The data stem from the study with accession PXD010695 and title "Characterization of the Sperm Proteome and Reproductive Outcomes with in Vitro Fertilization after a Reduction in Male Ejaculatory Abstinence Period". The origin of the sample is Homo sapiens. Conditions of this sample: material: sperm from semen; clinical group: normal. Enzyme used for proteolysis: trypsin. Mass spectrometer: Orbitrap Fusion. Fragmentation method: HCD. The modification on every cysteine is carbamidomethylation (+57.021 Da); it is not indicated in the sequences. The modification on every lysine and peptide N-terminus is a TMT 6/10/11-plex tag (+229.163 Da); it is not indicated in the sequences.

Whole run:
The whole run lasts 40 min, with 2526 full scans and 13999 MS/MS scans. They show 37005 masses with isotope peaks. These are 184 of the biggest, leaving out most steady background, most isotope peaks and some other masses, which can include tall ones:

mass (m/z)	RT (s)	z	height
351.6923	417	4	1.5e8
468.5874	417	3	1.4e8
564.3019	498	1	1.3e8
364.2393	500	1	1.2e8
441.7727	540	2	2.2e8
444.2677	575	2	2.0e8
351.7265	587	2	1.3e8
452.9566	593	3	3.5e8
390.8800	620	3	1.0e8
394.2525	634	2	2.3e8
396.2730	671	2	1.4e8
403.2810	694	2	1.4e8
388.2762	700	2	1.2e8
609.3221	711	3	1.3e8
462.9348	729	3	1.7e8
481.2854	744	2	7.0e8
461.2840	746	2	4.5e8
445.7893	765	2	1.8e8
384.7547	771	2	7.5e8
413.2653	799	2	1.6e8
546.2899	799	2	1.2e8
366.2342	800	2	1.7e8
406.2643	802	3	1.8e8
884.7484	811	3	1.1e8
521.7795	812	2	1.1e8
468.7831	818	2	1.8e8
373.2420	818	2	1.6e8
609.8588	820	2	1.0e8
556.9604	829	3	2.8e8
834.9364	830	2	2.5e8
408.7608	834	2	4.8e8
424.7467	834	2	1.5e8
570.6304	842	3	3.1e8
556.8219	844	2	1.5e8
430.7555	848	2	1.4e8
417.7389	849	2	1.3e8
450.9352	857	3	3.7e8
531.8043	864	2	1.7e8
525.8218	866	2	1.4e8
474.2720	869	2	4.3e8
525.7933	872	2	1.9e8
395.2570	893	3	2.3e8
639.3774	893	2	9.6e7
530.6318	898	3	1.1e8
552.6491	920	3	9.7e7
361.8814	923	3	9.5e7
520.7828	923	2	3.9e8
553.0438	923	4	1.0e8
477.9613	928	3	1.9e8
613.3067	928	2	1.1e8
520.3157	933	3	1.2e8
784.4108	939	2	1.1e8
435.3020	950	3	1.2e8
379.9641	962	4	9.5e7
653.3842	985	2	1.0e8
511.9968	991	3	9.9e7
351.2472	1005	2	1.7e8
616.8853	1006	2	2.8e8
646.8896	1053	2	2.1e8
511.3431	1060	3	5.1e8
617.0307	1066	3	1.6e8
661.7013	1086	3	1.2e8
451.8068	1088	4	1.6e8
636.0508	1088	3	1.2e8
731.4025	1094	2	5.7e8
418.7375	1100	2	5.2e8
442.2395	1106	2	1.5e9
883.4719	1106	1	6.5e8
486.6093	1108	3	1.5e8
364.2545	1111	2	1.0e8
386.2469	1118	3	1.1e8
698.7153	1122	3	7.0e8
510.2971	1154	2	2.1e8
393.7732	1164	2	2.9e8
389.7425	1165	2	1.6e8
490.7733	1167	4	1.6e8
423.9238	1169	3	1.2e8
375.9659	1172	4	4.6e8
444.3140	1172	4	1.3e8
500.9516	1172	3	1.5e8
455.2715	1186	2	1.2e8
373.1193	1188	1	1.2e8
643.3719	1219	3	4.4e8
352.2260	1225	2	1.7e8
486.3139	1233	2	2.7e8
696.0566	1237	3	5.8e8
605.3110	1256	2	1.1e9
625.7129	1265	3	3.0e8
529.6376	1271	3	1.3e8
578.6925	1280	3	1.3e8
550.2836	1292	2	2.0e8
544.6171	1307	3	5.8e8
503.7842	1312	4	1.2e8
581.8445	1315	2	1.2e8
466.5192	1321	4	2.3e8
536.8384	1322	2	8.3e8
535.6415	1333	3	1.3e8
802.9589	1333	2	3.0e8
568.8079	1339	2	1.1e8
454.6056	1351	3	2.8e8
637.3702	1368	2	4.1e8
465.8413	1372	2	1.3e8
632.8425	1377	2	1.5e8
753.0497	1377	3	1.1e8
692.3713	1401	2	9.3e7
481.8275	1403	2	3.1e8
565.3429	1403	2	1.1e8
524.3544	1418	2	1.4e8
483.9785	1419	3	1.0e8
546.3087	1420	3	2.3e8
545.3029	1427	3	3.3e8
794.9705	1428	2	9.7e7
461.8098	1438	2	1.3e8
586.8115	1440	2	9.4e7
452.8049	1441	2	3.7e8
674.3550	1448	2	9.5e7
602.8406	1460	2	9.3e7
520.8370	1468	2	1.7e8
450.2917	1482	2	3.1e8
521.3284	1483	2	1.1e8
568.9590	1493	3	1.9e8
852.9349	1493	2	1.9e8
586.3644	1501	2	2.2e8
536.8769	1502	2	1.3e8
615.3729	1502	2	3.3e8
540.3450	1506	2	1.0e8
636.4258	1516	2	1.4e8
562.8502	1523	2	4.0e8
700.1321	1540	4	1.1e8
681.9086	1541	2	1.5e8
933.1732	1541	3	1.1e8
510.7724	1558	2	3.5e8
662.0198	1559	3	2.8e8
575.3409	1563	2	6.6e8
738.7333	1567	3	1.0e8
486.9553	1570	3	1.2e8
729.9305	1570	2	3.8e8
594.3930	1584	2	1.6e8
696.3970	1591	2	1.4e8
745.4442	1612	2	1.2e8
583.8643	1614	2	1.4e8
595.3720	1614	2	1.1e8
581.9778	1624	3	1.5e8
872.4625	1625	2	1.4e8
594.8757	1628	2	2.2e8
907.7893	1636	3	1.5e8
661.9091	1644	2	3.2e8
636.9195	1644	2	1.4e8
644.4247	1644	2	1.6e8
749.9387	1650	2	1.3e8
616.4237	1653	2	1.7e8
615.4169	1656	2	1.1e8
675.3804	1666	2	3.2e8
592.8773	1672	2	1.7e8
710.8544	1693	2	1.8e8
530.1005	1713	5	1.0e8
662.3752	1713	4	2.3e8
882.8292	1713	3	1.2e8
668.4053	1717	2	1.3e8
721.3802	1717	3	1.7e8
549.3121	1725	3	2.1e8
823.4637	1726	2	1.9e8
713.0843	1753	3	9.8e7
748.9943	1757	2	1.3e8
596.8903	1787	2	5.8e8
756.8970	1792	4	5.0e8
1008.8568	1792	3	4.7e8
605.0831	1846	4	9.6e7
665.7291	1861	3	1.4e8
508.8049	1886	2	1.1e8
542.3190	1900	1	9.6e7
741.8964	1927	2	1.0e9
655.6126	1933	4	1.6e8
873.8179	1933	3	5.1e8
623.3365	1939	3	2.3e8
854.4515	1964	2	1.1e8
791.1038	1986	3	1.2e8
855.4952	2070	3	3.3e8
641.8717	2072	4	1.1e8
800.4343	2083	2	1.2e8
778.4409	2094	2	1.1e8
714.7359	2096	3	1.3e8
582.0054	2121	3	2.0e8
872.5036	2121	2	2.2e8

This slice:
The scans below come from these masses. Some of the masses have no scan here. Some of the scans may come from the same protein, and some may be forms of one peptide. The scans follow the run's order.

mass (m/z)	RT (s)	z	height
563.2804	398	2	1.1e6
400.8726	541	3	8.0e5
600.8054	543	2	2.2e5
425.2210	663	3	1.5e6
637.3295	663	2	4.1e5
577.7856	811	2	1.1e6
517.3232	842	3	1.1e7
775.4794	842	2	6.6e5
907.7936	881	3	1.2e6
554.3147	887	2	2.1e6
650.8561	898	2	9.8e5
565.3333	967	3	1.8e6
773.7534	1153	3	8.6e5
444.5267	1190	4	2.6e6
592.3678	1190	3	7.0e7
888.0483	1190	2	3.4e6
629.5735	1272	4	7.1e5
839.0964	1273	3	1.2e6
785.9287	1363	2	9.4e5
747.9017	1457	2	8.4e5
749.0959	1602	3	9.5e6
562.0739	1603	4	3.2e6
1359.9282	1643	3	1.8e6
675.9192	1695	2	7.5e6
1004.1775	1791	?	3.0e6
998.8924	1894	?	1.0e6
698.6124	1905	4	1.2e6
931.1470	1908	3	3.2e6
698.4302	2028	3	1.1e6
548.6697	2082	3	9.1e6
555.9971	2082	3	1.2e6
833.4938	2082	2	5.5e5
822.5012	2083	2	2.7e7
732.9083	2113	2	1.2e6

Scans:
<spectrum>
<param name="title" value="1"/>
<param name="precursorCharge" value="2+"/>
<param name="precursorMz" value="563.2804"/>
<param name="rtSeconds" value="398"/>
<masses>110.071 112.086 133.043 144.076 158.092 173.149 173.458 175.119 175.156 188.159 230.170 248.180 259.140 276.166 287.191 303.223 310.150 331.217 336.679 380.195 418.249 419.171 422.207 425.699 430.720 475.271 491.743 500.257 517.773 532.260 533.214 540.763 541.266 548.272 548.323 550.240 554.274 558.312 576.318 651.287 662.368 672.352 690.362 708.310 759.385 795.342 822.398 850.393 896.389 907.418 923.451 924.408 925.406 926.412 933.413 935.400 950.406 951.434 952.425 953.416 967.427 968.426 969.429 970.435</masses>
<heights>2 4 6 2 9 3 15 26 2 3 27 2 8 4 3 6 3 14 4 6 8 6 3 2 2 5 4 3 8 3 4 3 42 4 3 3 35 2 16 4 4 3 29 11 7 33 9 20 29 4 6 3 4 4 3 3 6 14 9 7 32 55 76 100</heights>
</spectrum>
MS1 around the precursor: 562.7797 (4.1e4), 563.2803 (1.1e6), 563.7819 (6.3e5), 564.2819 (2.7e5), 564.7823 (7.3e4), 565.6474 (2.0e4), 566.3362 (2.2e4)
Best candidate: TSGTNCTR [99%]
Peak assignments: 112.086 = imm. R-NH3, 133.043 = imm. C(cam), 158.092 = y1-NH3, 175.119 = y1, 230.170 = whole tag, 259.140 = y2-NH3, 276.166 = y2, 303.223 = a1, 331.217 = b1, 418.249 = b2, 419.171 = y3-NH3, 475.271 = b3, 533.214 = y4-NH3, 548.323 = a4, 550.240 = y4, 554.274 = precursor-H2O^2, 558.312 = b4-H2O, 576.318 = b4, 651.287 = y5, 662.368 = a5, 672.352 = b5-H2O, 690.362 = b5, 708.310 = y6, 795.342 = y7, 822.398 = a6, 850.393 = b6, 923.451 = a7, 951.434 = b7

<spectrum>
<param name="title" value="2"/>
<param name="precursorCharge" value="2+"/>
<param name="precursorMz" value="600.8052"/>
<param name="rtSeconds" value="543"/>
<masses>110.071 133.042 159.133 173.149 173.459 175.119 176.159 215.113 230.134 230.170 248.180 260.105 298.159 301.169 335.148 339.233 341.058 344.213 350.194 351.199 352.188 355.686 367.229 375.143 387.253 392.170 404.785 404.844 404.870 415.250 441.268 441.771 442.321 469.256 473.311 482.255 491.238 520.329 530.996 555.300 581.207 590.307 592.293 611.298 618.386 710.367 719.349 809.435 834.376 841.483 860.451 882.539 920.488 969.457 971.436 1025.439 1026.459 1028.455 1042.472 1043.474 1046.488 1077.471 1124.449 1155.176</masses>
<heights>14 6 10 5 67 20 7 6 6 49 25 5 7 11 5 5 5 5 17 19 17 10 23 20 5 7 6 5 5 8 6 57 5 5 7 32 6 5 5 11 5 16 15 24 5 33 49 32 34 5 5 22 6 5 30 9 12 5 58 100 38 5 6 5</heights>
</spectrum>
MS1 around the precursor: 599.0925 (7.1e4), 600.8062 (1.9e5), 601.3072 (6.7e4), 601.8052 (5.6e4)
Best candidate: HDEVVCGR [99%]
Peak assignments: 110.071 = imm. H, 133.042 = imm. C(cam), 175.119 = y1, 215.113 = y2-NH3, 230.170 = whole tag, 339.233 = a1, 355.686 = b4^2, 367.229 = b1, 375.143 = y3-NH3, 392.170 = y3, 482.255 = b2, 491.238 = y4, 590.307 = y5, 592.293 = precursor-NH3^2, 611.298 = b3, 710.367 = b4, 719.349 = y6, 809.435 = b5, 834.376 = y7, 969.457 = b6

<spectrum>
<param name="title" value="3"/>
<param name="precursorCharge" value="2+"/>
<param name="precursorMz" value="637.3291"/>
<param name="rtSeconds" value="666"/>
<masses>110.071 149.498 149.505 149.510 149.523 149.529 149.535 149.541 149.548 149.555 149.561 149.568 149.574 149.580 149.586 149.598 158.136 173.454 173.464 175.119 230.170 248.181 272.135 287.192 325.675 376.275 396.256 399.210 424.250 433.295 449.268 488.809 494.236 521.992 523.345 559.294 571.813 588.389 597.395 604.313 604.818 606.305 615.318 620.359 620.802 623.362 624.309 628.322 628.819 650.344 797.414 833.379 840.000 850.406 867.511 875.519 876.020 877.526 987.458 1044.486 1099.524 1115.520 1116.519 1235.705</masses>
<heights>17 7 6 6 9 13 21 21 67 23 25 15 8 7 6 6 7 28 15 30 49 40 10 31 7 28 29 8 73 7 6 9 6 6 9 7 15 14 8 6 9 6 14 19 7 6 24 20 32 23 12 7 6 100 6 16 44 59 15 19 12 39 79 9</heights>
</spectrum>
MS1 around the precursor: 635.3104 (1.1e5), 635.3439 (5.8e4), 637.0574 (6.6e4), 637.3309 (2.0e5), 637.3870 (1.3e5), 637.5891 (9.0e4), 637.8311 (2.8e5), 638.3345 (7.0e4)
Best candidate: GHPEFSTNR [95%]
Peak assignments: 110.071 = imm. H, 175.119 = y1, 230.170 = whole tag, 272.135 = y2-NH3, 287.192 = b1, 325.675 = b4^2, 396.256 = a2, 399.210 = b5^2, 424.250 = b2, 494.236 = y8^2, 606.305 = y5-H2O, 624.309 = y5, 628.322 = precursor-H2O^2, 628.819 = precursor-NH3^2, 650.344 = b4, 797.414 = b5, 833.379 = y7-NH3, 850.406 = y7, 987.458 = y8, 1099.524 = b8

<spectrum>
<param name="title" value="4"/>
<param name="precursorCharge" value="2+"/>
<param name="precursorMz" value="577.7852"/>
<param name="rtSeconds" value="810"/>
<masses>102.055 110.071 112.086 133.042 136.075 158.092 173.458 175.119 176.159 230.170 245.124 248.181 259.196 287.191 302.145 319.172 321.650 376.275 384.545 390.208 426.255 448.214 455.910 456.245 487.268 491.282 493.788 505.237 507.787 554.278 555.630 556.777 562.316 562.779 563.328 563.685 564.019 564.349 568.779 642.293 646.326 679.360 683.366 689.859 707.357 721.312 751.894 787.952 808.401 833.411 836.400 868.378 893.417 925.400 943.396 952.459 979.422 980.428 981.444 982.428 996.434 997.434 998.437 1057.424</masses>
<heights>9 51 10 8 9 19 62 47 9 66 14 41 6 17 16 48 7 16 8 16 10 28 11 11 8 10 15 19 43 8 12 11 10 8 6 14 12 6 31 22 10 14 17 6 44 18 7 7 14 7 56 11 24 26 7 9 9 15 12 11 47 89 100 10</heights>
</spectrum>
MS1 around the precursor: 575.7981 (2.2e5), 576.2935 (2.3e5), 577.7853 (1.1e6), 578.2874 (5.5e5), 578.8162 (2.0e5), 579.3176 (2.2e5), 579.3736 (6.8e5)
Best candidate: GFGSEEGSR [99%]
Peak assignments: 102.055 = imm. E, 112.086 = imm. R-NH3, 158.092 = y1-NH3, 175.119 = y1, 230.170 = whole tag, 245.124 = y2-NH3, 259.196 = a1, 287.191 = b1, 302.145 = y3-NH3, 319.172 = y3, 448.214 = y4, 491.282 = b3, 568.779 = precursor-H2O^2, 679.360 = a5, 707.357 = b5, 721.312 = y7, 808.401 = a6, 836.400 = b6, 868.378 = y8, 893.417 = b7

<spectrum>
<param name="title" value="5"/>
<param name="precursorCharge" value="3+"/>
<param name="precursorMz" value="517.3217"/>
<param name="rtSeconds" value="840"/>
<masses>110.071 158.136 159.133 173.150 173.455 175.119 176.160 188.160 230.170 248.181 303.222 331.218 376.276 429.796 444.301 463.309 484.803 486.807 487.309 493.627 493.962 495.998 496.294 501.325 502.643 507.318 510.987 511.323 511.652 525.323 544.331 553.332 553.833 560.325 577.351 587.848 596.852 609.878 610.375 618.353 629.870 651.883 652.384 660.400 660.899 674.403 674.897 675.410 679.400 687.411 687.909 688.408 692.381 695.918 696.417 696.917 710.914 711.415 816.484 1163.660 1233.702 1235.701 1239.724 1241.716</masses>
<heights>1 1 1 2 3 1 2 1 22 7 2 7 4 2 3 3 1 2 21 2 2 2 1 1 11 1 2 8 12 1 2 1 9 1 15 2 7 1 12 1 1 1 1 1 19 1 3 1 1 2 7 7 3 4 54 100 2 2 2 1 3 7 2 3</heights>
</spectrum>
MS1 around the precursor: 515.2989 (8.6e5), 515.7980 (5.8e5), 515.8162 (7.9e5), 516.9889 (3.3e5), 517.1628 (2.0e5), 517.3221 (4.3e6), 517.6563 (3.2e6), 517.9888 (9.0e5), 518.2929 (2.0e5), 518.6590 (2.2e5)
Best candidate: TLGKDNSK [99%]
Peak assignments: 230.170 = whole tag, 303.222 = a1, 331.218 = b1, 376.276 = y1, 429.796 = b4^2, 444.301 = b2, 463.309 = y2, 487.309 = b5^2, 501.325 = b3, 511.323 = precursor-H2O^3, 511.652 = precursor-NH3^3, 525.323 = y5^2, 544.331 = b6^2, 553.833 = y6^2, 560.325 = y3-NH3, 577.351 = y3, 587.848 = b7^2, 610.375 = y7^2, 692.381 = y4

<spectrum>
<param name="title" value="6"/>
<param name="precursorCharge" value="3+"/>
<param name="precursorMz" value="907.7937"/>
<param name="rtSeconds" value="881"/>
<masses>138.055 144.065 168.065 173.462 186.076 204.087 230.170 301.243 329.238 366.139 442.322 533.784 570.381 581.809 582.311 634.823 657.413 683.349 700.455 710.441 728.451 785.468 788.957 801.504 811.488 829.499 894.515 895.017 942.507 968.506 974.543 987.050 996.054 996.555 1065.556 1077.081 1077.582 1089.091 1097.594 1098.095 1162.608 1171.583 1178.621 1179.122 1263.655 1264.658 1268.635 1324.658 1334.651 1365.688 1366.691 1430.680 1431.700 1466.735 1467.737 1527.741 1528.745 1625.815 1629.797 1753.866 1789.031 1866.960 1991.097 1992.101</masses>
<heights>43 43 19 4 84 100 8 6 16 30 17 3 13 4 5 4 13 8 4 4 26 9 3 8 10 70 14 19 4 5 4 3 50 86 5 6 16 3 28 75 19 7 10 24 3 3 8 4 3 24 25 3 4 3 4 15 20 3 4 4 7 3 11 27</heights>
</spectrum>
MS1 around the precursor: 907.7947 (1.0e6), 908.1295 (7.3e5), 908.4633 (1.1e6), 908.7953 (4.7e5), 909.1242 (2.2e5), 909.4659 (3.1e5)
Best candidate: unidentified

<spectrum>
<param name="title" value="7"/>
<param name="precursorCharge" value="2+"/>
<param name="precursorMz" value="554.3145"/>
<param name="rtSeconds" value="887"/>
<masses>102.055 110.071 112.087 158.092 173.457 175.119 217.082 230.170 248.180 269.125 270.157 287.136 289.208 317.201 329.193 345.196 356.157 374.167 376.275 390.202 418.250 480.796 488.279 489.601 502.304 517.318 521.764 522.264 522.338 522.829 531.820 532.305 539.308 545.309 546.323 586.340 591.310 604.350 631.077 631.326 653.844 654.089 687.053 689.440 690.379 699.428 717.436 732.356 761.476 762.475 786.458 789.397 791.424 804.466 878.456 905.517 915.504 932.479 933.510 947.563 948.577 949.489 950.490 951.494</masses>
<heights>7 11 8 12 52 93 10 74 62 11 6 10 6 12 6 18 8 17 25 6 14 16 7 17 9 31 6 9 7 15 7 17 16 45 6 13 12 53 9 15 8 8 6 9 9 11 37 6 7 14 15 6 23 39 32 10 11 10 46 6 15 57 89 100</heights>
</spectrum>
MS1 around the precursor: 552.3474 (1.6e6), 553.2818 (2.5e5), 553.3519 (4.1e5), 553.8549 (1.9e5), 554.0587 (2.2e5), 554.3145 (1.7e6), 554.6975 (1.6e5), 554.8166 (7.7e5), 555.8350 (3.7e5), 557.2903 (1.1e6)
Best candidate: STVSLSER [99%]
Peak assignments: 102.055 = imm. E, 112.087 = imm. R-NH3, 158.092 = y1-NH3, 175.119 = y1, 230.170 = whole tag, 287.136 = y2-NH3, 289.208 = a1, 317.201 = b1, 374.167 = y3-NH3, 418.250 = b2, 517.318 = b3, 545.309 = precursor-H2O^2, 586.340 = b4-H2O, 591.310 = y5, 604.350 = b4, 689.440 = a5, 690.379 = y6, 699.428 = b5-H2O, 717.436 = b5, 786.458 = b6-H2O, 791.424 = y7, 804.466 = b6, 905.517 = a7, 915.504 = b7-H2O, 933.510 = b7

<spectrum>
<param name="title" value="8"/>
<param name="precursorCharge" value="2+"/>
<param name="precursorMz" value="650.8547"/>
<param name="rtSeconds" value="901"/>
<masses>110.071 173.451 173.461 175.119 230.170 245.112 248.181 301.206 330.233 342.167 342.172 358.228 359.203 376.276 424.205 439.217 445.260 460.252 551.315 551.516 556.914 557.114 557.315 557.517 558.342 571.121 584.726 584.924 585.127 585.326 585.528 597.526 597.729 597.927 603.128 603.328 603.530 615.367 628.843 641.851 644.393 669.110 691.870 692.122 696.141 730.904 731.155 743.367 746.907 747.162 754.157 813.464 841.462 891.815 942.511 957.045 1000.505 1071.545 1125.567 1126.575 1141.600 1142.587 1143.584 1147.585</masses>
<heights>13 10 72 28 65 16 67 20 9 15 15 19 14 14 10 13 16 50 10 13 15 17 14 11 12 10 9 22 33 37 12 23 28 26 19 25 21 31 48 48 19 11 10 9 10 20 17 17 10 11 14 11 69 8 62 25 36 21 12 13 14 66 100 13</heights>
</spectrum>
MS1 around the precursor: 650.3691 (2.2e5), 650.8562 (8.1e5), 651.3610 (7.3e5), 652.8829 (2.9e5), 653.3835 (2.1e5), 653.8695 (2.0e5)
Best candidate: AGSLGPETPSR [99%]
Peak assignments: 175.119 = y1, 230.170 = whole tag, 301.206 = b1, 330.233 = a2, 358.228 = b2, 359.203 = y3, 445.260 = b3, 460.252 = y4, 558.342 = b4, 615.367 = b5, 641.851 = precursor-H2O^2, 743.367 = y7, 813.464 = a7, 841.462 = b7, 942.511 = b8, 1000.505 = y10

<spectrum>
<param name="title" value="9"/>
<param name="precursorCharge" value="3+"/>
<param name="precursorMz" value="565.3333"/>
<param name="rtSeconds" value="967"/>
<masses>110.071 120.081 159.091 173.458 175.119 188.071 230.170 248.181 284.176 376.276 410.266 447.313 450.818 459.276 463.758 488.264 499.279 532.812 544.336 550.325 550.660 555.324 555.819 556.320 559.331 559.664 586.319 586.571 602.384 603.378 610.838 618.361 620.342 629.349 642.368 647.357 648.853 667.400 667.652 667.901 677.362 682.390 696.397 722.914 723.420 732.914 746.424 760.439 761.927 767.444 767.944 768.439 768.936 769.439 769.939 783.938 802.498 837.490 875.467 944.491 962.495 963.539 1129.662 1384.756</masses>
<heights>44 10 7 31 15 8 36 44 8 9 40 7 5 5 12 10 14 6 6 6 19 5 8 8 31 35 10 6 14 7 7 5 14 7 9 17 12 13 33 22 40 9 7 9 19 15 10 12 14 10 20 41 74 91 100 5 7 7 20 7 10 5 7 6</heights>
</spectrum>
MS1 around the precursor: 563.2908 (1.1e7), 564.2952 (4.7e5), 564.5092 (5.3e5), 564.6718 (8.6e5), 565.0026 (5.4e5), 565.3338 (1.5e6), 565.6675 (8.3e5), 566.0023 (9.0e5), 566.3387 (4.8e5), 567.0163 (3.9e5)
Best candidate: TQSTVESLSKR [99%]
Peak assignments: 175.119 = y1, 230.170 = whole tag, 410.266 = y5^2, 459.276 = b2, 559.331 = precursor-H2O^3, 559.664 = precursor-H2O^3 isotope, 602.384 = y3-NH3, 618.361 = y9^2, 629.349 = b4-H2O, 647.357 = b4, 682.390 = y10^2, 746.424 = b5, 760.439 = b10^2, 802.498 = y5-NH3, 875.467 = b6, 944.491 = b7-H2O, 962.495 = b7

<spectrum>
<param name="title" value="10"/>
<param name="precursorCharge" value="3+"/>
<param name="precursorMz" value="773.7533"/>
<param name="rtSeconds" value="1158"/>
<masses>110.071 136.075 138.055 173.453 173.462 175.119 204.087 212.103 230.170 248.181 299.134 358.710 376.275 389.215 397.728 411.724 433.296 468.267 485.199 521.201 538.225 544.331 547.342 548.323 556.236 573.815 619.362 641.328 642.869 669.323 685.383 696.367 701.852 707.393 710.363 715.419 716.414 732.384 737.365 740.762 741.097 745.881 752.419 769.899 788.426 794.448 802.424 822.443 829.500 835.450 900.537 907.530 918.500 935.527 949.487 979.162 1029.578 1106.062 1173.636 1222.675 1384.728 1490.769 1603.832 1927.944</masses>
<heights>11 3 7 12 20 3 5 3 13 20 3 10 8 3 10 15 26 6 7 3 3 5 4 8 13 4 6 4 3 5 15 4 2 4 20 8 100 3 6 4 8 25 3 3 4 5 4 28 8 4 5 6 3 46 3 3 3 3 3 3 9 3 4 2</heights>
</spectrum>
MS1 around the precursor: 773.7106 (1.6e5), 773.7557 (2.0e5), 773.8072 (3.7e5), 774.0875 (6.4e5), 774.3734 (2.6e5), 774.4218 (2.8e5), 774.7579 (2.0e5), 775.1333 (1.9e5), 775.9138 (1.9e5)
Best candidate: LNNNHLPNSGEAIPADGK [99%]
Peak assignments: 110.071 = imm. H, 212.103 = int PN, 230.170 = whole tag, 299.134 = int PNS, 358.710 = y5^2, 376.275 = y1, 411.724 = b5^2, 433.296 = y2, 468.267 = b6^2, 485.199 = int PNSGE, 548.323 = y3, 556.236 = int PNSGEA, 573.815 = b8^2, 619.362 = y4, 685.383 = b4, 701.852 = b11-NH3^2, 710.363 = b11^2, 716.414 = y5, 737.365 = b12-NH3^2, 745.881 = b12^2, 794.448 = a5, 802.424 = b13^2, 822.443 = b5, 829.500 = y6, 900.537 = y7, 907.530 = a6, 918.500 = b6-NH3, 935.527 = b6, 1029.578 = y8, 1173.636 = y10, 1384.728 = y12, 1603.832 = b13

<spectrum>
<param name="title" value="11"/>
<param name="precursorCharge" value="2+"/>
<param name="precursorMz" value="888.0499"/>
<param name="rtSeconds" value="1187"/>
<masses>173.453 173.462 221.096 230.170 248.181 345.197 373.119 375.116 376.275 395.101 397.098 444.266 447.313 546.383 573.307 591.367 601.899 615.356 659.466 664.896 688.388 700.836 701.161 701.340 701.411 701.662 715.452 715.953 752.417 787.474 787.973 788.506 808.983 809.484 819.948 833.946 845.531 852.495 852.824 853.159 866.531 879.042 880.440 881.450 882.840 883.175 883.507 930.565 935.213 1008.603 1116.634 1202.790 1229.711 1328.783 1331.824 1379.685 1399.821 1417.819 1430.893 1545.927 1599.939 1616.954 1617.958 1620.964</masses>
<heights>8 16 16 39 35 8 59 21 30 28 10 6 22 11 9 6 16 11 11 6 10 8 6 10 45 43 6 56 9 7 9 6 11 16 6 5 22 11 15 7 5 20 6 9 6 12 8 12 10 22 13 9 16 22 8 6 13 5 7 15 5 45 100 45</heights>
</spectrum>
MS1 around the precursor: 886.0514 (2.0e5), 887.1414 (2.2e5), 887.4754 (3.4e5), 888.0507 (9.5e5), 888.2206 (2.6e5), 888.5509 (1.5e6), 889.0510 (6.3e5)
Best candidate: DVEKGELVAK [99%]
Peak assignments: 230.170 = whole tag, 345.197 = b1, 376.275 = y1, 444.266 = b2, 447.313 = y2, 546.383 = y3, 573.307 = b3, 601.899 = y7^2, 615.356 = b7^2, 659.466 = y4, 664.896 = b8^2, 715.953 = y9^2, 788.506 = y5, 845.531 = y6, 879.042 = precursor-H2O^2, 930.565 = b4, 1116.634 = b6, 1202.790 = y7, 1229.711 = b7, 1328.783 = b8, 1331.824 = y8, 1399.821 = b9, 1430.893 = y9

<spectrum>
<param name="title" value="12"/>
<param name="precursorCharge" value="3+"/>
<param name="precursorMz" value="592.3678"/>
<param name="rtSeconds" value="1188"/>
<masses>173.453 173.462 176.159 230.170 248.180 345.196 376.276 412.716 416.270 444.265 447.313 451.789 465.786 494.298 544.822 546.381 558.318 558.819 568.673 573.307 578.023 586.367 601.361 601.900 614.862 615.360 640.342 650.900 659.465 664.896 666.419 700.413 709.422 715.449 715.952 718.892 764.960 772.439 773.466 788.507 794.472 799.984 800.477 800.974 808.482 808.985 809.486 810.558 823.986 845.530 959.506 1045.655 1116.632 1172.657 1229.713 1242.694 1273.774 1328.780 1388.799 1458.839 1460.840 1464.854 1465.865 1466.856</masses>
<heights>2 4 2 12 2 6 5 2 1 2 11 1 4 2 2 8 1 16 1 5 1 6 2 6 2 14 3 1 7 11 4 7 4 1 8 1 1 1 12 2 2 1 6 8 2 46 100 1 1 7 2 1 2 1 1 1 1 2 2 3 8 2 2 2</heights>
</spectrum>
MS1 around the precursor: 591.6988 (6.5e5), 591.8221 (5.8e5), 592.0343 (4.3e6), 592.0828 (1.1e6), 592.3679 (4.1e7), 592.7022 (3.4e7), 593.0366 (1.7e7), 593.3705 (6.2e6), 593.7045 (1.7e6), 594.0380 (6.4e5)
Same neutral mass as scan 11, in a different charge state and at about the same time. Shared peaks include scan 11's y1, y2, y3, y4, y5, y6, y7^2 and y9^2.
Best candidate: DVEKGELVAK [99%]
Peak assignments: 230.170 = whole tag, 345.196 = b1, 376.276 = y1, 416.270 = a2, 444.265 = b2, 447.313 = y2, 465.786 = b4^2, 494.298 = b5^2, 546.381 = y3, 558.819 = b6^2, 573.307 = b3, 586.367 = precursor-H2O^3, 601.900 = y7^2, 615.360 = b7^2, 659.465 = y4, 664.896 = b8^2, 666.419 = y8^2, 700.413 = b9^2, 715.952 = y9^2, 788.507 = y5, 845.530 = y6, 1116.632 = b6, 1229.713 = b7, 1328.780 = b8

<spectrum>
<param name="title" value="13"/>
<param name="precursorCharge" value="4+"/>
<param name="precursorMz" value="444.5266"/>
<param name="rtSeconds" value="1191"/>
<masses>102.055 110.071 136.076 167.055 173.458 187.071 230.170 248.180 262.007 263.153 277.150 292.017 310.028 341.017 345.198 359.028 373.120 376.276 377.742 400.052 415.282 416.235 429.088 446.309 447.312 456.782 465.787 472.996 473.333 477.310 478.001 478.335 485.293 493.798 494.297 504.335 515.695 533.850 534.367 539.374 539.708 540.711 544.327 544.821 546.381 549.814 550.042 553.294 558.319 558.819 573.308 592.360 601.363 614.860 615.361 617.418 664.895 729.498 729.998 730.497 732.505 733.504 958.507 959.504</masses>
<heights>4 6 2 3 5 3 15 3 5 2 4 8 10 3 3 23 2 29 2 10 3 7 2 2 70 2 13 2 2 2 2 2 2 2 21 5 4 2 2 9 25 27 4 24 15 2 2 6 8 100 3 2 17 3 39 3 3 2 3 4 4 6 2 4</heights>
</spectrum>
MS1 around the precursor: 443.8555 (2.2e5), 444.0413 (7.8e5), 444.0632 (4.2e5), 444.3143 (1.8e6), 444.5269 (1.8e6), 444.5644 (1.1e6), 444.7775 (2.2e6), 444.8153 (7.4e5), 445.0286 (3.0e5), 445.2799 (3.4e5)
The same neutral mass as scan 12, at another charge and at about the same time. Recurring here: that scan's b4^2, b5^2, b6^2, b7^2, b8^2, y1, y2 and y3.
Best candidate: DVEKGELVAK [99%]
Peak assignments: 102.055 = imm. E, 187.071 = int GE, 230.170 = whole tag, 345.198 = b1, 376.276 = y1, 447.312 = y2, 456.782 = b4-H2O^2, 465.787 = b4^2, 485.293 = b5-H2O^2, 494.297 = b5^2, 544.327 = int EKG, 546.381 = y3, 549.814 = b6-H2O^2, 558.819 = b6^2, 573.308 = b3, 615.361 = b7^2, 664.895 = b8^2

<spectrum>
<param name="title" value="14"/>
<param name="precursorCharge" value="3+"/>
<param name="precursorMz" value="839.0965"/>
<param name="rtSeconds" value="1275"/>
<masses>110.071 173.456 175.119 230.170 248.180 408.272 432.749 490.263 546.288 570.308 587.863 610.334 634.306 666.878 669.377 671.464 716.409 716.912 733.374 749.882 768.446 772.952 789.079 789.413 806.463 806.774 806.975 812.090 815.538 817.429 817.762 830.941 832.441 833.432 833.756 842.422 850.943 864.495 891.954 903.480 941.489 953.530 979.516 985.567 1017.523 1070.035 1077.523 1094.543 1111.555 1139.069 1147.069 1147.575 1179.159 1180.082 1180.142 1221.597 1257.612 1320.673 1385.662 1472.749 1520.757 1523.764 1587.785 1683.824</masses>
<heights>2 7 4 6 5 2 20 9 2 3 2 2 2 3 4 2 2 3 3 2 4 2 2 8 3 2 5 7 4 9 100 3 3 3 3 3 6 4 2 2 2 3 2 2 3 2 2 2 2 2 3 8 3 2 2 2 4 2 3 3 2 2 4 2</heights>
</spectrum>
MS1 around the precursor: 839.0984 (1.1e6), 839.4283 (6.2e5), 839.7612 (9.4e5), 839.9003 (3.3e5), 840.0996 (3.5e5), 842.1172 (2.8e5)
Best candidate: M[+15.9949]QEVVANLQYDDGSGMKR [99%]
Peak assignments: 175.119 = y1, 230.170 = whole tag, 432.749 = y6^2, 490.263 = y7^2, 570.308 = b3-CH4SO, 634.306 = b3, 669.377 = b4-CH4SO, 733.374 = b4, 749.882 = y11^2, 768.446 = b5-CH4SO, 817.762 = precursor-CH4SO^3, 832.441 = b5, 842.422 = y13^2, 864.495 = y6, 891.954 = y14^2, 903.480 = b6, 941.489 = y15^2, 953.530 = b7-CH4SO, 979.516 = y7, 1017.523 = b7, 1070.035 = y17^2, 1077.523 = y8-NH3, 1094.543 = y8, 1257.612 = y9, 1385.662 = y10, 1472.749 = b11-CH4SO, 1587.785 = b12-CH4SO, 1683.824 = y13

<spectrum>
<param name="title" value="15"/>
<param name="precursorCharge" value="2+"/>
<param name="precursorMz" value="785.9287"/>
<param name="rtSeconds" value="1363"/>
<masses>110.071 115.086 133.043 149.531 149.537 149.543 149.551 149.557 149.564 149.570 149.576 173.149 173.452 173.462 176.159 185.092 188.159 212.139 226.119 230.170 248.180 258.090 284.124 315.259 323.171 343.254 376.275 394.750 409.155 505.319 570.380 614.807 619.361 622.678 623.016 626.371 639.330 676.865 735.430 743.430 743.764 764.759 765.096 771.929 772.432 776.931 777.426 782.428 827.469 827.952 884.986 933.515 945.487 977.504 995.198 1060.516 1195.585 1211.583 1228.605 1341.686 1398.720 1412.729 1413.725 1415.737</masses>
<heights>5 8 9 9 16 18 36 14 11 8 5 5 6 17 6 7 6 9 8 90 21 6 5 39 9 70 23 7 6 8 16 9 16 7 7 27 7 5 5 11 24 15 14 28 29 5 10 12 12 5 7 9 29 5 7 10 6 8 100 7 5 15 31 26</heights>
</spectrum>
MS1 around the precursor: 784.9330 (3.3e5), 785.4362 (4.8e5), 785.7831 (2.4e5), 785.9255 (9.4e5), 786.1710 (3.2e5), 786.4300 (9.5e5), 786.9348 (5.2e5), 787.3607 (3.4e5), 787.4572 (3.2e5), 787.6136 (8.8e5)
Best candidate: LPADYYNEK [99%]
Peak assignments: 230.170 = whole tag, 284.124 = int PAD, 315.259 = a1, 343.254 = b1, 376.275 = y1, 505.319 = y2, 614.807 = y8^2, 619.361 = y3, 626.371 = b4, 776.931 = precursor-H2O^2, 782.428 = y4, 945.487 = y5, 1060.516 = y6, 1195.585 = b8, 1211.583 = y8-NH3, 1228.605 = y8

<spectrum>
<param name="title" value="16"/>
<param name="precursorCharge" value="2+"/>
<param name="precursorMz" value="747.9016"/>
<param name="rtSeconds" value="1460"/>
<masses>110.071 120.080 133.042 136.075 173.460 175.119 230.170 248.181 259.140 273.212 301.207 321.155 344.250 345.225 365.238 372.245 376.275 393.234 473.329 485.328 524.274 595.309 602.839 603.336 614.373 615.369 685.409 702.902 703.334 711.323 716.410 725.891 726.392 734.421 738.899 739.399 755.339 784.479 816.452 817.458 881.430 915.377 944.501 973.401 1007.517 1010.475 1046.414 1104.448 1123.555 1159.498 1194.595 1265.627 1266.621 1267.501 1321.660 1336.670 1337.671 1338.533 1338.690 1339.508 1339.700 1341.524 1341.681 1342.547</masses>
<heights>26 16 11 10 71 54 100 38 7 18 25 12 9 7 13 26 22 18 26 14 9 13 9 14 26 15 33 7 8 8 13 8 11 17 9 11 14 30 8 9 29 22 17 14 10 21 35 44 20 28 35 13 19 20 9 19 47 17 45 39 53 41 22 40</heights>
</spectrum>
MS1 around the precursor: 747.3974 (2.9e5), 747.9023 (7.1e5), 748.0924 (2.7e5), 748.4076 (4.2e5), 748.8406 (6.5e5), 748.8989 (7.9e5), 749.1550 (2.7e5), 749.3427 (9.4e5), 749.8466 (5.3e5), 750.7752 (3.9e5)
Best candidate: AALEAVCFQTR [99%]
Peak assignments: 120.080 = imm. F, 133.042 = imm. C(cam), 175.119 = y1, 230.170 = whole tag, 259.140 = y2-NH3, 273.212 = a1, 301.207 = b1, 344.250 = a2, 372.245 = b2, 485.328 = b3, 614.373 = b4, 685.409 = b5, 711.323 = y5, 738.899 = precursor-H2O^2, 739.399 = precursor-H2O^2 isotope, 784.479 = b6, 881.430 = y7, 944.501 = b7, 1010.475 = y8, 1123.555 = y9, 1194.595 = y10

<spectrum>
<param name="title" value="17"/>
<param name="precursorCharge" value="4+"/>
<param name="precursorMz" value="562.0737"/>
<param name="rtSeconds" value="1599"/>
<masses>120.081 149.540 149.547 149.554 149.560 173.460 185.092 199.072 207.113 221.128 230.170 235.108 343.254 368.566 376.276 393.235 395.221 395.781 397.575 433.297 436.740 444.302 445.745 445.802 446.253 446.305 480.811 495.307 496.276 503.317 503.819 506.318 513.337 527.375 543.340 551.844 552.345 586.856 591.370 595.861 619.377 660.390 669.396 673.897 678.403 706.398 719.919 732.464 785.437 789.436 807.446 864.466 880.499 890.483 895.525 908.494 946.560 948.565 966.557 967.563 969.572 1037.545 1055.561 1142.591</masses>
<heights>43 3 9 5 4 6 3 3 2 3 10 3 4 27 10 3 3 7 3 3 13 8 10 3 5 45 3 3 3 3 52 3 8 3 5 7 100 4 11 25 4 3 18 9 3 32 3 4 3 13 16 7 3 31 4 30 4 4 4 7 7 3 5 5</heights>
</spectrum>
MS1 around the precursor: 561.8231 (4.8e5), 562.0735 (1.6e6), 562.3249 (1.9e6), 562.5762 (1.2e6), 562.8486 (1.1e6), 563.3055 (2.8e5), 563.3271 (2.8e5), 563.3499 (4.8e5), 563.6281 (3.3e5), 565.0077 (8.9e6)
Best candidate: LTFDTTFSPN[+0.9840]TGKK [98%]
Peak assignments: 120.081 = imm. F, 185.092 = int SP, 207.113 = int FS-CO, 230.170 = whole tag, 235.108 = int FS, 343.254 = b1, 368.566 = y6^3, 376.276 = y1, 395.781 = y3^2, 397.575 = y7^3, 444.302 = b2, 446.305 = y4^2, 495.307 = y5-NH3^2, 503.819 = y5^2, 543.340 = y6-H2O^2, 552.345 = y6^2, 586.856 = y7-H2O^2, 591.370 = b3, 595.861 = y7^2, 660.390 = y8-H2O^2, 669.396 = y8^2, 678.403 = a4, 706.398 = b4, 719.919 = y9^2, 789.436 = b5-H2O, 807.446 = b5, 880.499 = a6, 890.483 = b6-H2O, 908.494 = b6, 1037.545 = b7-H2O, 1055.561 = b7, 1142.591 = b8

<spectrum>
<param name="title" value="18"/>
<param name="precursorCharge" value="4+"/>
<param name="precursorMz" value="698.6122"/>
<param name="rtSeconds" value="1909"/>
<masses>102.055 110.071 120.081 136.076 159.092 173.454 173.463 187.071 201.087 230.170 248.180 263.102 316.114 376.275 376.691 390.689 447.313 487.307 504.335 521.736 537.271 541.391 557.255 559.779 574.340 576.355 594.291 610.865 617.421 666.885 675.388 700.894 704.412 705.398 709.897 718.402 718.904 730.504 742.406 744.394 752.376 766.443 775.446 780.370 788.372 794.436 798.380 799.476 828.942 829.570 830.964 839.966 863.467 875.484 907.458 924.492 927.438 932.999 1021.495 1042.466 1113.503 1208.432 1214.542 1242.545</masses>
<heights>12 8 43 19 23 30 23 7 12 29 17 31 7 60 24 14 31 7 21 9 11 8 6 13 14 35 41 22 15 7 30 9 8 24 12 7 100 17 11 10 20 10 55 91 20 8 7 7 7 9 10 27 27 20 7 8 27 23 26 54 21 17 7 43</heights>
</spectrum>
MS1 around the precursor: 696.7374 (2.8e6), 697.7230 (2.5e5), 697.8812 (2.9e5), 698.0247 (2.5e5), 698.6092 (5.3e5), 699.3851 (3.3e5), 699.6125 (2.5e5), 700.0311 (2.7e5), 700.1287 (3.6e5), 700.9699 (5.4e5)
Best candidate: FCGWFDAELSEKGTEEAK [99%]
Peak assignments: 102.055 = imm. E, 120.081 = imm. F, 159.092 = imm. W, 187.071 = int DA, 201.087 = int AE, 230.170 = whole tag, 263.102 = int FD, 316.114 = int DAE, 376.275 = y1, 447.313 = y2, 487.307 = int EK, 537.271 = b2, 574.340 = int SEK, 576.355 = y3, 594.291 = b3, 610.865 = y7^2, 675.388 = y8^2, 705.398 = y4, 709.897 = y9-H2O^2, 718.904 = y9^2, 752.376 = a4, 766.443 = y10-H2O^2, 775.446 = y10^2, 780.370 = b4, 830.964 = y11-H2O^2, 839.966 = y11^2, 863.467 = y6, 875.484 = y12^2, 924.492 = y13-NH3^2, 927.438 = b5, 932.999 = y13^2, 1042.466 = b6, 1113.503 = b7, 1214.542 = a8, 1242.545 = b8

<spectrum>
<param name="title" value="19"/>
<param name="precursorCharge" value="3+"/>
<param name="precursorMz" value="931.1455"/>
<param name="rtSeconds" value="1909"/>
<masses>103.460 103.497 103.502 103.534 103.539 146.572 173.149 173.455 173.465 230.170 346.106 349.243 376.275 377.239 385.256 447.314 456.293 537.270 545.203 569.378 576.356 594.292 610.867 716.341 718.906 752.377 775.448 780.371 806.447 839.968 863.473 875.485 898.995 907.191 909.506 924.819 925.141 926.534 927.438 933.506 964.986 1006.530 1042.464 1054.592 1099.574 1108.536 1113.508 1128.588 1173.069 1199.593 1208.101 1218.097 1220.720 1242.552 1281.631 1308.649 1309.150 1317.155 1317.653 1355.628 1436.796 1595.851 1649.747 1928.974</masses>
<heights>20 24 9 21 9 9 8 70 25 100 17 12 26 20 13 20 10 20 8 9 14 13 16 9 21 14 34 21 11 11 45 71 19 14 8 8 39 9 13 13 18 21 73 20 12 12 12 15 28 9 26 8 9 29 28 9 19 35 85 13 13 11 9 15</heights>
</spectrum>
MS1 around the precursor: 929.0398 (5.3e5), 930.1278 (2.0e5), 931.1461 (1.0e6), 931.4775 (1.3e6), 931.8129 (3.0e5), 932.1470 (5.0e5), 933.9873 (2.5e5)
Same neutral mass as scan 18, in a different charge state and at about the same time. The peaks in common include scan 18's y2, y3, y6, y7^2, y9^2, y10^2, y11^2 and y12^2.
Best candidate: FCGWFDAELSEKGTEEAK [99%]
Peak assignments: 230.170 = whole tag, 349.243 = a1, 376.275 = y1, 377.239 = b1, 447.314 = y2, 537.270 = b2, 576.356 = y3, 594.292 = b3, 610.867 = y7^2, 718.906 = y9^2, 752.377 = a4, 775.448 = y10^2, 780.371 = b4, 806.447 = y5, 839.968 = y11^2, 863.473 = y6, 875.485 = y12^2, 925.141 = precursor-H2O^3, 927.438 = b5, 964.986 = b12^2, 1006.530 = y14^2, 1042.464 = b6, 1099.574 = y15^2, 1108.536 = b15^2, 1113.508 = b7, 1173.069 = b16^2, 1208.101 = y17^2, 1220.720 = y7, 1242.552 = b8, 1355.628 = b9, 1436.796 = y9, 1928.974 = b12

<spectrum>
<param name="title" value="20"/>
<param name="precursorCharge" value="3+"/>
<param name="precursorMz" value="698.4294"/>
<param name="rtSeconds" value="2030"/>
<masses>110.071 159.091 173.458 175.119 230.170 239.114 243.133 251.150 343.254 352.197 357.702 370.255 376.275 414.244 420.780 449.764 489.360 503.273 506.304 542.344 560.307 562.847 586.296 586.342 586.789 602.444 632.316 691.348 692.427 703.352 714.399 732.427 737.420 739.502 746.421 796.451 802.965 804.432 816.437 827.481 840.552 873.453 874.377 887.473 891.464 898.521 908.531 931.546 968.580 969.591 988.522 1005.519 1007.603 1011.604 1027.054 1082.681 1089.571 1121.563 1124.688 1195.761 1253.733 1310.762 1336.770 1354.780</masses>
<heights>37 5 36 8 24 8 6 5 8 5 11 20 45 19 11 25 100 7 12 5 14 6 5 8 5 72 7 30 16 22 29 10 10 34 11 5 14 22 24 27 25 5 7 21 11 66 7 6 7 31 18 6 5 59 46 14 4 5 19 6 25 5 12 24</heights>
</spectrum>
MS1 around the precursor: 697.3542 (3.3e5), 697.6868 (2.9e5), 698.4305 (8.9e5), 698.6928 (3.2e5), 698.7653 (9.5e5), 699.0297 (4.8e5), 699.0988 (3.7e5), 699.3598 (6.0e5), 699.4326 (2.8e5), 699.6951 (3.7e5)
Best candidate: INEQLALLETHLLK [99%]
Peak assignments: 110.071 = imm. H, 230.170 = whole tag, 239.114 = int TH, 243.133 = int LE, 251.150 = int HL, 343.254 = b1, 352.197 = int THL, 370.255 = y4^2, 376.275 = y1, 420.780 = y5^2, 489.360 = y2, 586.342 = b3, 602.444 = y3, 692.427 = precursor-H2O^3, 714.399 = b4, 737.420 = b11-H2O^2, 739.502 = y4, 746.421 = b11^2, 802.965 = b12^2, 827.481 = b5, 840.552 = y5, 898.521 = b6, 969.591 = y6, 1011.604 = b7, 1082.681 = y7, 1124.688 = b8, 1195.761 = y8, 1253.733 = b9, 1336.770 = b10-H2O, 1354.780 = b10

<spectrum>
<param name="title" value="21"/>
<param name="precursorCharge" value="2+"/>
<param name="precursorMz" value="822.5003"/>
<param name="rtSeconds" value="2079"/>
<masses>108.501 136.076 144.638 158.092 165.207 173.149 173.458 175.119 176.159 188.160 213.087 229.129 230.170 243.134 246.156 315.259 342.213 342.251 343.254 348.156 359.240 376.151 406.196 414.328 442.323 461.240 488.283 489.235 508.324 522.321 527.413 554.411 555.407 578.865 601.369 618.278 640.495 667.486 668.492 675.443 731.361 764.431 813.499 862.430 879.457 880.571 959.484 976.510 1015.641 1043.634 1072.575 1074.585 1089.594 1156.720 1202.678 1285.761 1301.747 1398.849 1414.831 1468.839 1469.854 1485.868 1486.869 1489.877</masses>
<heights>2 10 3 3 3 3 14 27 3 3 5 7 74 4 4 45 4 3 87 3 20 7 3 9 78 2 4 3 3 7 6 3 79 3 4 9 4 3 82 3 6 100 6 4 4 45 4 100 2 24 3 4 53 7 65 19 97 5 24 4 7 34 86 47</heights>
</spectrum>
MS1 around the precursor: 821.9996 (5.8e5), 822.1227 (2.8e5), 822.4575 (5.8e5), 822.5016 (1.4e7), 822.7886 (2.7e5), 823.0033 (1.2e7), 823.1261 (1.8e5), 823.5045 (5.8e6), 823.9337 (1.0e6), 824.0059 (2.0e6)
Best candidate: IVILPDYLEIAR [99%]
Peak assignments: 136.076 = imm. Y, 158.092 = y1-NH3, 175.119 = y1, 213.087 = int PD, 229.129 = y2-NH3, 230.170 = whole tag, 243.134 = int LE, 246.156 = y2, 315.259 = a1, 342.213 = y3-NH3, 343.254 = b1, 359.240 = y3, 376.151 = int PDY, 406.196 = int YLE, 414.328 = a2, 442.323 = b2, 488.283 = y4, 489.235 = int LPDY, 527.413 = a3, 555.407 = b3, 601.369 = y5, 618.278 = int PDYLE, 640.495 = a4, 668.492 = b4, 731.361 = int PDYLEI, 764.431 = y6, 813.499 = precursor-H2O^2, 862.430 = y7-NH3, 879.457 = y7, 880.571 = b6, 959.484 = y8-NH3, 976.510 = y8, 1015.641 = a7, 1043.634 = b7, 1072.575 = y9-NH3, 1089.594 = y9, 1156.720 = b8, 1202.678 = y10, 1285.761 = b9, 1301.747 = y11, 1398.849 = b10

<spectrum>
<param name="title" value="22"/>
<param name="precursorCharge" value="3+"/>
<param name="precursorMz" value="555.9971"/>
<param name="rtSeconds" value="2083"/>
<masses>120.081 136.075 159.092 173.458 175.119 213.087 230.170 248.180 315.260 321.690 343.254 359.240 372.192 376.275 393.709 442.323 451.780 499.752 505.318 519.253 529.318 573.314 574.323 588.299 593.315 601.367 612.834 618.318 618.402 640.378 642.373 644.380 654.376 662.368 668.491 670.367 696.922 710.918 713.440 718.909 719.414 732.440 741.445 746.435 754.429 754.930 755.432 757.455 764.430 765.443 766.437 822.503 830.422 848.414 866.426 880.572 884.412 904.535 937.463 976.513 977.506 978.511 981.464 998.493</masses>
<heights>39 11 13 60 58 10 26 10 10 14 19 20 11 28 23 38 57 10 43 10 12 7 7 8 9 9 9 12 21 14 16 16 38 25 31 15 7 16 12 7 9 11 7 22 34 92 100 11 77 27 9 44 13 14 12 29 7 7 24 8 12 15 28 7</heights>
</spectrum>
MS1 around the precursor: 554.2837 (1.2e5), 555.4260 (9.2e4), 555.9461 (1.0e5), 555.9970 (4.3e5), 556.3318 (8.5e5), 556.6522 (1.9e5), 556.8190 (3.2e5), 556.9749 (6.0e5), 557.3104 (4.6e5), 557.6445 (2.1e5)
Compared with scan 21, this peptide measures about 21.98 Da heavier. Recurring here: scan 21's b1, b2, b4, y1, y3, y5 and y6. Moved by the same mass: scan 21's y8 to 998.493.
Best candidate: IVILPDYLEIAR + a sodium ion in place of a proton (+21.982 Da) (site open) [90%]
Peak assignments: 136.075 = imm. Y, 175.119 = y1, 230.170 = whole tag, 315.260 = a1, 343.254 = b1, 359.240 = y3, 442.323 = b2, 499.752 = y8^2, 601.367 = y5, 612.834 = y10^2, 662.368 = y11^2, 668.491 = b4, 764.430 = y6, 884.412 = y7-NH3, 981.464 = y8-NH3, 998.493 = y8

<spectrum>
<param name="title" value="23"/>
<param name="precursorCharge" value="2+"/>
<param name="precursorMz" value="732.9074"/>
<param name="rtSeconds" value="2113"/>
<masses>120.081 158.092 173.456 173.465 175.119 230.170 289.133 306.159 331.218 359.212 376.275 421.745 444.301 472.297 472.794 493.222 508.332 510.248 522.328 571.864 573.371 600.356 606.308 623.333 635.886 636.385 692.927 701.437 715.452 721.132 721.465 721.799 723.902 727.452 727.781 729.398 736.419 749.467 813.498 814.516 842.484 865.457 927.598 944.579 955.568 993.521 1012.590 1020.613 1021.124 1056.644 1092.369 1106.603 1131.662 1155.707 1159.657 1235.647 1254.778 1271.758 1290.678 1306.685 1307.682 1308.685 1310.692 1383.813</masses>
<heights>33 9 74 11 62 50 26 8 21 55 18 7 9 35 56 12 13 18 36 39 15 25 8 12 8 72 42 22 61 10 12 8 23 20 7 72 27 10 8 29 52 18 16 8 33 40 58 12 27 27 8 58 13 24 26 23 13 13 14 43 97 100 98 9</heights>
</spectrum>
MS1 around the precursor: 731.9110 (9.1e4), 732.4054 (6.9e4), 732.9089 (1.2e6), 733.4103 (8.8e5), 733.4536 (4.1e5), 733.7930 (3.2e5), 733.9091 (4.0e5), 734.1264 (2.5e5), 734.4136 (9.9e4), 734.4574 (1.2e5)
Best candidate: EIQELLGFMR [99%]
Peak assignments: 120.081 = imm. F, 158.092 = y1-NH3, 175.119 = y1, 230.170 = whole tag, 289.133 = y2-NH3, 306.159 = y2, 331.218 = a1, 359.212 = b1, 444.301 = a2, 472.297 = b2, 493.222 = y4-NH3, 510.248 = y4, 600.356 = b3, 606.308 = y5-NH3, 623.333 = y5, 723.902 = precursor-H2O^2, 729.398 = b4, 736.419 = y6, 842.484 = b5, 865.457 = y7, 955.568 = b6, 993.521 = y8, 1012.590 = b7, 1106.603 = y9, 1131.662 = a8, 1159.657 = b8

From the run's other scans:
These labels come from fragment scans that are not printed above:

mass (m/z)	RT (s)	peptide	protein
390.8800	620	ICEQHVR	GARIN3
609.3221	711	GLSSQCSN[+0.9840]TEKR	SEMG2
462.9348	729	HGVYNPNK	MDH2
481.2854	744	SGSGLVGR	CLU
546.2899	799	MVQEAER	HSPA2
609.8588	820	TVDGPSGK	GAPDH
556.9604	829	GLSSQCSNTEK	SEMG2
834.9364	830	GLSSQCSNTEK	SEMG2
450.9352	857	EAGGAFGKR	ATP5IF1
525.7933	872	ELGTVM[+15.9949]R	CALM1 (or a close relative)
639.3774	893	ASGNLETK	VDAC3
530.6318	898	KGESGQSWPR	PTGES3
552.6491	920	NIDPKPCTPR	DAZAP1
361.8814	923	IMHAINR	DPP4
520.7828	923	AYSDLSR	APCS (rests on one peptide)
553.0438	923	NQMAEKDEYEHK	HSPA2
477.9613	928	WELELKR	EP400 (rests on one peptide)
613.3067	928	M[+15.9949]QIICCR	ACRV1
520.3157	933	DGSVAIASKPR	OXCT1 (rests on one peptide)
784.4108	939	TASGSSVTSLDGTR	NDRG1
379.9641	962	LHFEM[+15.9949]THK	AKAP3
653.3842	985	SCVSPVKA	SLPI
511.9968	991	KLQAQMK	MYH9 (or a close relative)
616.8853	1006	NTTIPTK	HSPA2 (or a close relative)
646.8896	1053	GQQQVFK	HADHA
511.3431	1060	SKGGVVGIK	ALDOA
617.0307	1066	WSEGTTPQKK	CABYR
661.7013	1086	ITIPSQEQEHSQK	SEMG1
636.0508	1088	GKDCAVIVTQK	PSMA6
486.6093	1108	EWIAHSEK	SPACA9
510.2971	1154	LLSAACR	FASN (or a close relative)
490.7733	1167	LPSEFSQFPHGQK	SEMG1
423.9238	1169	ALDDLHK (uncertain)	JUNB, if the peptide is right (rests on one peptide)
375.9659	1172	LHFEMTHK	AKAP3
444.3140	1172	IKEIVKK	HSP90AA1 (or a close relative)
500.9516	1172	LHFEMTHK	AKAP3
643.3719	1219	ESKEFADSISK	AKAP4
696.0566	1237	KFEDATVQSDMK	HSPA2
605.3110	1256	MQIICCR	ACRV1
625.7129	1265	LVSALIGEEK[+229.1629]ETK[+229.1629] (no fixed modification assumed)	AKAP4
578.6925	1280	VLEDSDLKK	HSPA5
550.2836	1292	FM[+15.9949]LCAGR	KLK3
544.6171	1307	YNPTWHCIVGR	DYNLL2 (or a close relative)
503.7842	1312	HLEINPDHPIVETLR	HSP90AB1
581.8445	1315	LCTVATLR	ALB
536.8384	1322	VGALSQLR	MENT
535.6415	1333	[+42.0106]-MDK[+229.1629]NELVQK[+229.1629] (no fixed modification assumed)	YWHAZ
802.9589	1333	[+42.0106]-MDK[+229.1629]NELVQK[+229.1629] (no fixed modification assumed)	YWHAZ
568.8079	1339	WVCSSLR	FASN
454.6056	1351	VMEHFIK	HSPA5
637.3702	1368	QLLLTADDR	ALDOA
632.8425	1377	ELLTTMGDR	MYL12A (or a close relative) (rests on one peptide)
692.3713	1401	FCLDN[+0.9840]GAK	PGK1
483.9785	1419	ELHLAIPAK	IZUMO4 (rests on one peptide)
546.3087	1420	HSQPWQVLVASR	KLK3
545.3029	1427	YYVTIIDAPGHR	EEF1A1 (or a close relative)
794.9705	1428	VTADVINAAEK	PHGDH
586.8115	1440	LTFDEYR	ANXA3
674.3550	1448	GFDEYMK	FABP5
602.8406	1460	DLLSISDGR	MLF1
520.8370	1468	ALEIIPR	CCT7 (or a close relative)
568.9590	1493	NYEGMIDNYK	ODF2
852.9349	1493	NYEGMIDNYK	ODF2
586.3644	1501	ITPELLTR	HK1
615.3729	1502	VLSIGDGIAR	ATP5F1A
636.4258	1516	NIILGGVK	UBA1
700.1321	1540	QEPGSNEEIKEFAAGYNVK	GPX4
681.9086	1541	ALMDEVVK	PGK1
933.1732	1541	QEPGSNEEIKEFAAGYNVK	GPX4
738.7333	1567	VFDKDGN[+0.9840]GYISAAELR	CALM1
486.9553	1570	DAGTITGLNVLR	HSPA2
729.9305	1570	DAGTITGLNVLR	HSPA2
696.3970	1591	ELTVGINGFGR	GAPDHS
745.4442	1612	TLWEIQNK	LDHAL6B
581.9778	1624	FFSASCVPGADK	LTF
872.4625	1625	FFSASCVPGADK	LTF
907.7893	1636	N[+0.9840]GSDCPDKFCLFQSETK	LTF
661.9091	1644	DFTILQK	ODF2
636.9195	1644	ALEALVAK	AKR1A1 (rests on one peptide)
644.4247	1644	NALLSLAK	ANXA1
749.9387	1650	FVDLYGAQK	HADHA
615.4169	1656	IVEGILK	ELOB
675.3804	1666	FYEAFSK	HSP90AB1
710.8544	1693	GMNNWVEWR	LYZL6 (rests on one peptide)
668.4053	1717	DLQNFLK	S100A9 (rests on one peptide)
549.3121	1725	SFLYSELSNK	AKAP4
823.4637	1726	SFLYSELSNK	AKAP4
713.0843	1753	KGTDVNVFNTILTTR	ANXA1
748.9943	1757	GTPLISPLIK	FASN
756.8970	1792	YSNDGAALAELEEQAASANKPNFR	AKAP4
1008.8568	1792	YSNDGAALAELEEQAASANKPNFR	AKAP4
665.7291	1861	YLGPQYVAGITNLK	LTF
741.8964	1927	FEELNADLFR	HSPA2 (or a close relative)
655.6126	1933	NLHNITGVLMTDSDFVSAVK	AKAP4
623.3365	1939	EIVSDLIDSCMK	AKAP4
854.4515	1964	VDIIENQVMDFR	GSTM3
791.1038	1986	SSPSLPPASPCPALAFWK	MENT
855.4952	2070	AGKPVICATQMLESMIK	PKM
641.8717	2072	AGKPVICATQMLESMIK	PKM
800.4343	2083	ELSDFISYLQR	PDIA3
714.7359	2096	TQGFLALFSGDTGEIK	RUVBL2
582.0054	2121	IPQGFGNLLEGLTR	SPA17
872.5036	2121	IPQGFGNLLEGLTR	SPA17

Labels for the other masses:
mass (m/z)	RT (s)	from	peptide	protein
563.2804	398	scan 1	TSGTNCTR	VDAC2
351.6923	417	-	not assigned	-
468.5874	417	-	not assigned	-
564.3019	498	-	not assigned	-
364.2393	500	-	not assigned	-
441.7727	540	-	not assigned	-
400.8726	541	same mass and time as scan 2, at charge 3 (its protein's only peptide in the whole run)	HDEVVCGR	RIOK3 (rests on one peptide)
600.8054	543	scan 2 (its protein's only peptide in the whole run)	HDEVVCGR	RIOK3 (rests on one peptide)
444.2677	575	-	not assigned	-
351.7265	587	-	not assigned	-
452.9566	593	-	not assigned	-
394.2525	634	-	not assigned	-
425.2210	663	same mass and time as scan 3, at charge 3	GHPEFSTNR	USP5
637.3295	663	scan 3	GHPEFSTNR	USP5
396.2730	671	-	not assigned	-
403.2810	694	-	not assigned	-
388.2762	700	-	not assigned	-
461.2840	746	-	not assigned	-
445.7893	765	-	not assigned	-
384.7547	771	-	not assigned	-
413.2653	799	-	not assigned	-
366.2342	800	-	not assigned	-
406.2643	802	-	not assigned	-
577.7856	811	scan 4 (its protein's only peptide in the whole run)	GFGSEEGSR	RBM8A (rests on one peptide)
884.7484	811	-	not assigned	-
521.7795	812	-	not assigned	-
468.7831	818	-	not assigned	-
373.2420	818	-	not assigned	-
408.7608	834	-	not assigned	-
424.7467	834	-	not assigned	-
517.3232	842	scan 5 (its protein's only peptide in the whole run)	TLGKDNSK	SERPINB6 (rests on one peptide)
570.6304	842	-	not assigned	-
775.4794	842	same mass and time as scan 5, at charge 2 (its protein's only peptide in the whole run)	TLGKDNSK	SERPINB6 (rests on one peptide)
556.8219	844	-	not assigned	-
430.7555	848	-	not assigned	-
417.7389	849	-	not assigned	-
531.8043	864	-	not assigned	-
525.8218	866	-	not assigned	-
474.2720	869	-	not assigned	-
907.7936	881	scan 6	not assigned	-
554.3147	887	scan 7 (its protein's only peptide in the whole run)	STVSLSER	LRRD1 (rests on one peptide)
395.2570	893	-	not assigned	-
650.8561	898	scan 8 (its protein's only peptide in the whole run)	AGSLGPETPSR	WNK2 (rests on one peptide)
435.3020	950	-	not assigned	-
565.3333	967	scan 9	TQSTVESLSKR	GK3 (or a close relative)
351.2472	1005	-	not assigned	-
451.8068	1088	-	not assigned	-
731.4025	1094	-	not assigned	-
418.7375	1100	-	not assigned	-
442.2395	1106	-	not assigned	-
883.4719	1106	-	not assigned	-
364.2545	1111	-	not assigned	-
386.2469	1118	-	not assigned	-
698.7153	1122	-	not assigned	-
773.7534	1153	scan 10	LNNNHLPNSGEAIPADGK	CFAP54
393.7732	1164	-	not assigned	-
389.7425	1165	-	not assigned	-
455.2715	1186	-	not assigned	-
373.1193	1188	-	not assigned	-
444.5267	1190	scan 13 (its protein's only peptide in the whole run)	DVEKGELVAK	RDH11 (rests on one peptide)
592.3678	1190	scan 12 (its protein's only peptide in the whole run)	DVEKGELVAK	RDH11 (rests on one peptide)
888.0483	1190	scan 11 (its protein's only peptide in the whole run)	DVEKGELVAK	RDH11 (rests on one peptide)
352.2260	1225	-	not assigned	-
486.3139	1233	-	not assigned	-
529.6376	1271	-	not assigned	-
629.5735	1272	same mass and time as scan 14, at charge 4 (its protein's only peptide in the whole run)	M[+15.9949]QEVVANLQYDDGSGMKR	DDB1 (rests on one peptide)
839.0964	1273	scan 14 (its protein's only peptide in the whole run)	M[+15.9949]QEVVANLQYDDGSGMKR	DDB1 (rests on one peptide)
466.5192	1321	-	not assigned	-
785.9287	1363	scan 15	LPADYYNEK	CFAP54
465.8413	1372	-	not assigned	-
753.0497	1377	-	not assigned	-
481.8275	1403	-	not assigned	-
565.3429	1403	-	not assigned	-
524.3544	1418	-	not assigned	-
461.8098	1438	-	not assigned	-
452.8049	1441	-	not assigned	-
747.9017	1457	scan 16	AALEAVCFQTR	GK3 (or a close relative)
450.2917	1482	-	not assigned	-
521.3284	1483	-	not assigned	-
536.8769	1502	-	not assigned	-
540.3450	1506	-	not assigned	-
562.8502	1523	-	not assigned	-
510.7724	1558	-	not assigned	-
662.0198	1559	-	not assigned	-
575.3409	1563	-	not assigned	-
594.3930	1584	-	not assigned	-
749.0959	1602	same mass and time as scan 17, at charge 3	LTFDTTFSPN[+0.9840]TGKK	VDAC2
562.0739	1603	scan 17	LTFDTTFSPN[+0.9840]TGKK	VDAC2
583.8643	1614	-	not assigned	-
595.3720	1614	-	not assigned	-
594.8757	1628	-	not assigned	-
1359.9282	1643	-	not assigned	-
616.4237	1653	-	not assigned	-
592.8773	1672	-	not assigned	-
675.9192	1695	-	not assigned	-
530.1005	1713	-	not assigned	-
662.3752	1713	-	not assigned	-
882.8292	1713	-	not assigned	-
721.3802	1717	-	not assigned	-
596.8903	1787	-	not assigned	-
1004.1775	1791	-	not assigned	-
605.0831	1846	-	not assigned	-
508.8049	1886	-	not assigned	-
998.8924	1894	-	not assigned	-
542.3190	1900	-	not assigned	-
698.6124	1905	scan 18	FCGWFDAELSEKGTEEAK	PGAM2
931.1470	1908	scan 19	FCGWFDAELSEKGTEEAK	PGAM2
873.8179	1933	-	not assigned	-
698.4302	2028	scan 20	INEQLALLETHLLK	CFAP54
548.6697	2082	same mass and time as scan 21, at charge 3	IVILPDYLEIAR	USP5
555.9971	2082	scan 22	IVILPDYLEIAR and a sodium ion in place of a proton (+21.982 Da), position not fixed by the fragments	USP5
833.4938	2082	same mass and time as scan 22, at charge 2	IVILPDYLEIAR, carrying a sodium ion in place of a proton (+21.982 Da) at an undetermined site	USP5
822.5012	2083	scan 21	IVILPDYLEIAR	USP5
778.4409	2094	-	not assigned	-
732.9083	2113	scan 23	EIQELLGFMR	CFAP54

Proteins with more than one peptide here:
- Scans 1 and 17: 2 peptides of Non-selective voltage-gated ion channel VDAC2 (VDAC2, P45880). These scans cover residues 108-121 and 222-229 of its 294 residues.
- Scans 3, 21 and 22: 2 peptides of Ubiquitin carboxyl-terminal hydrolase 5 (USP5, P45974). These scans cover residues 122-133 and 424-432 of its 858 residues.
- Scans 9 and 16: 2 peptides of Glycerol kinase 3 (GK3, Q14409). These scans cover residues 119-129 and 395-405 of its 553 residues. Each could also come from a close relative.
- Scans 10, 15, 20 and 23: 4 peptides of Cilia- and flagella-associated protein 54 (CFAP54, Q96N23). These scans cover residues 78-87, 121-129, 952-969 and 1278-1291 of its 3096 residues.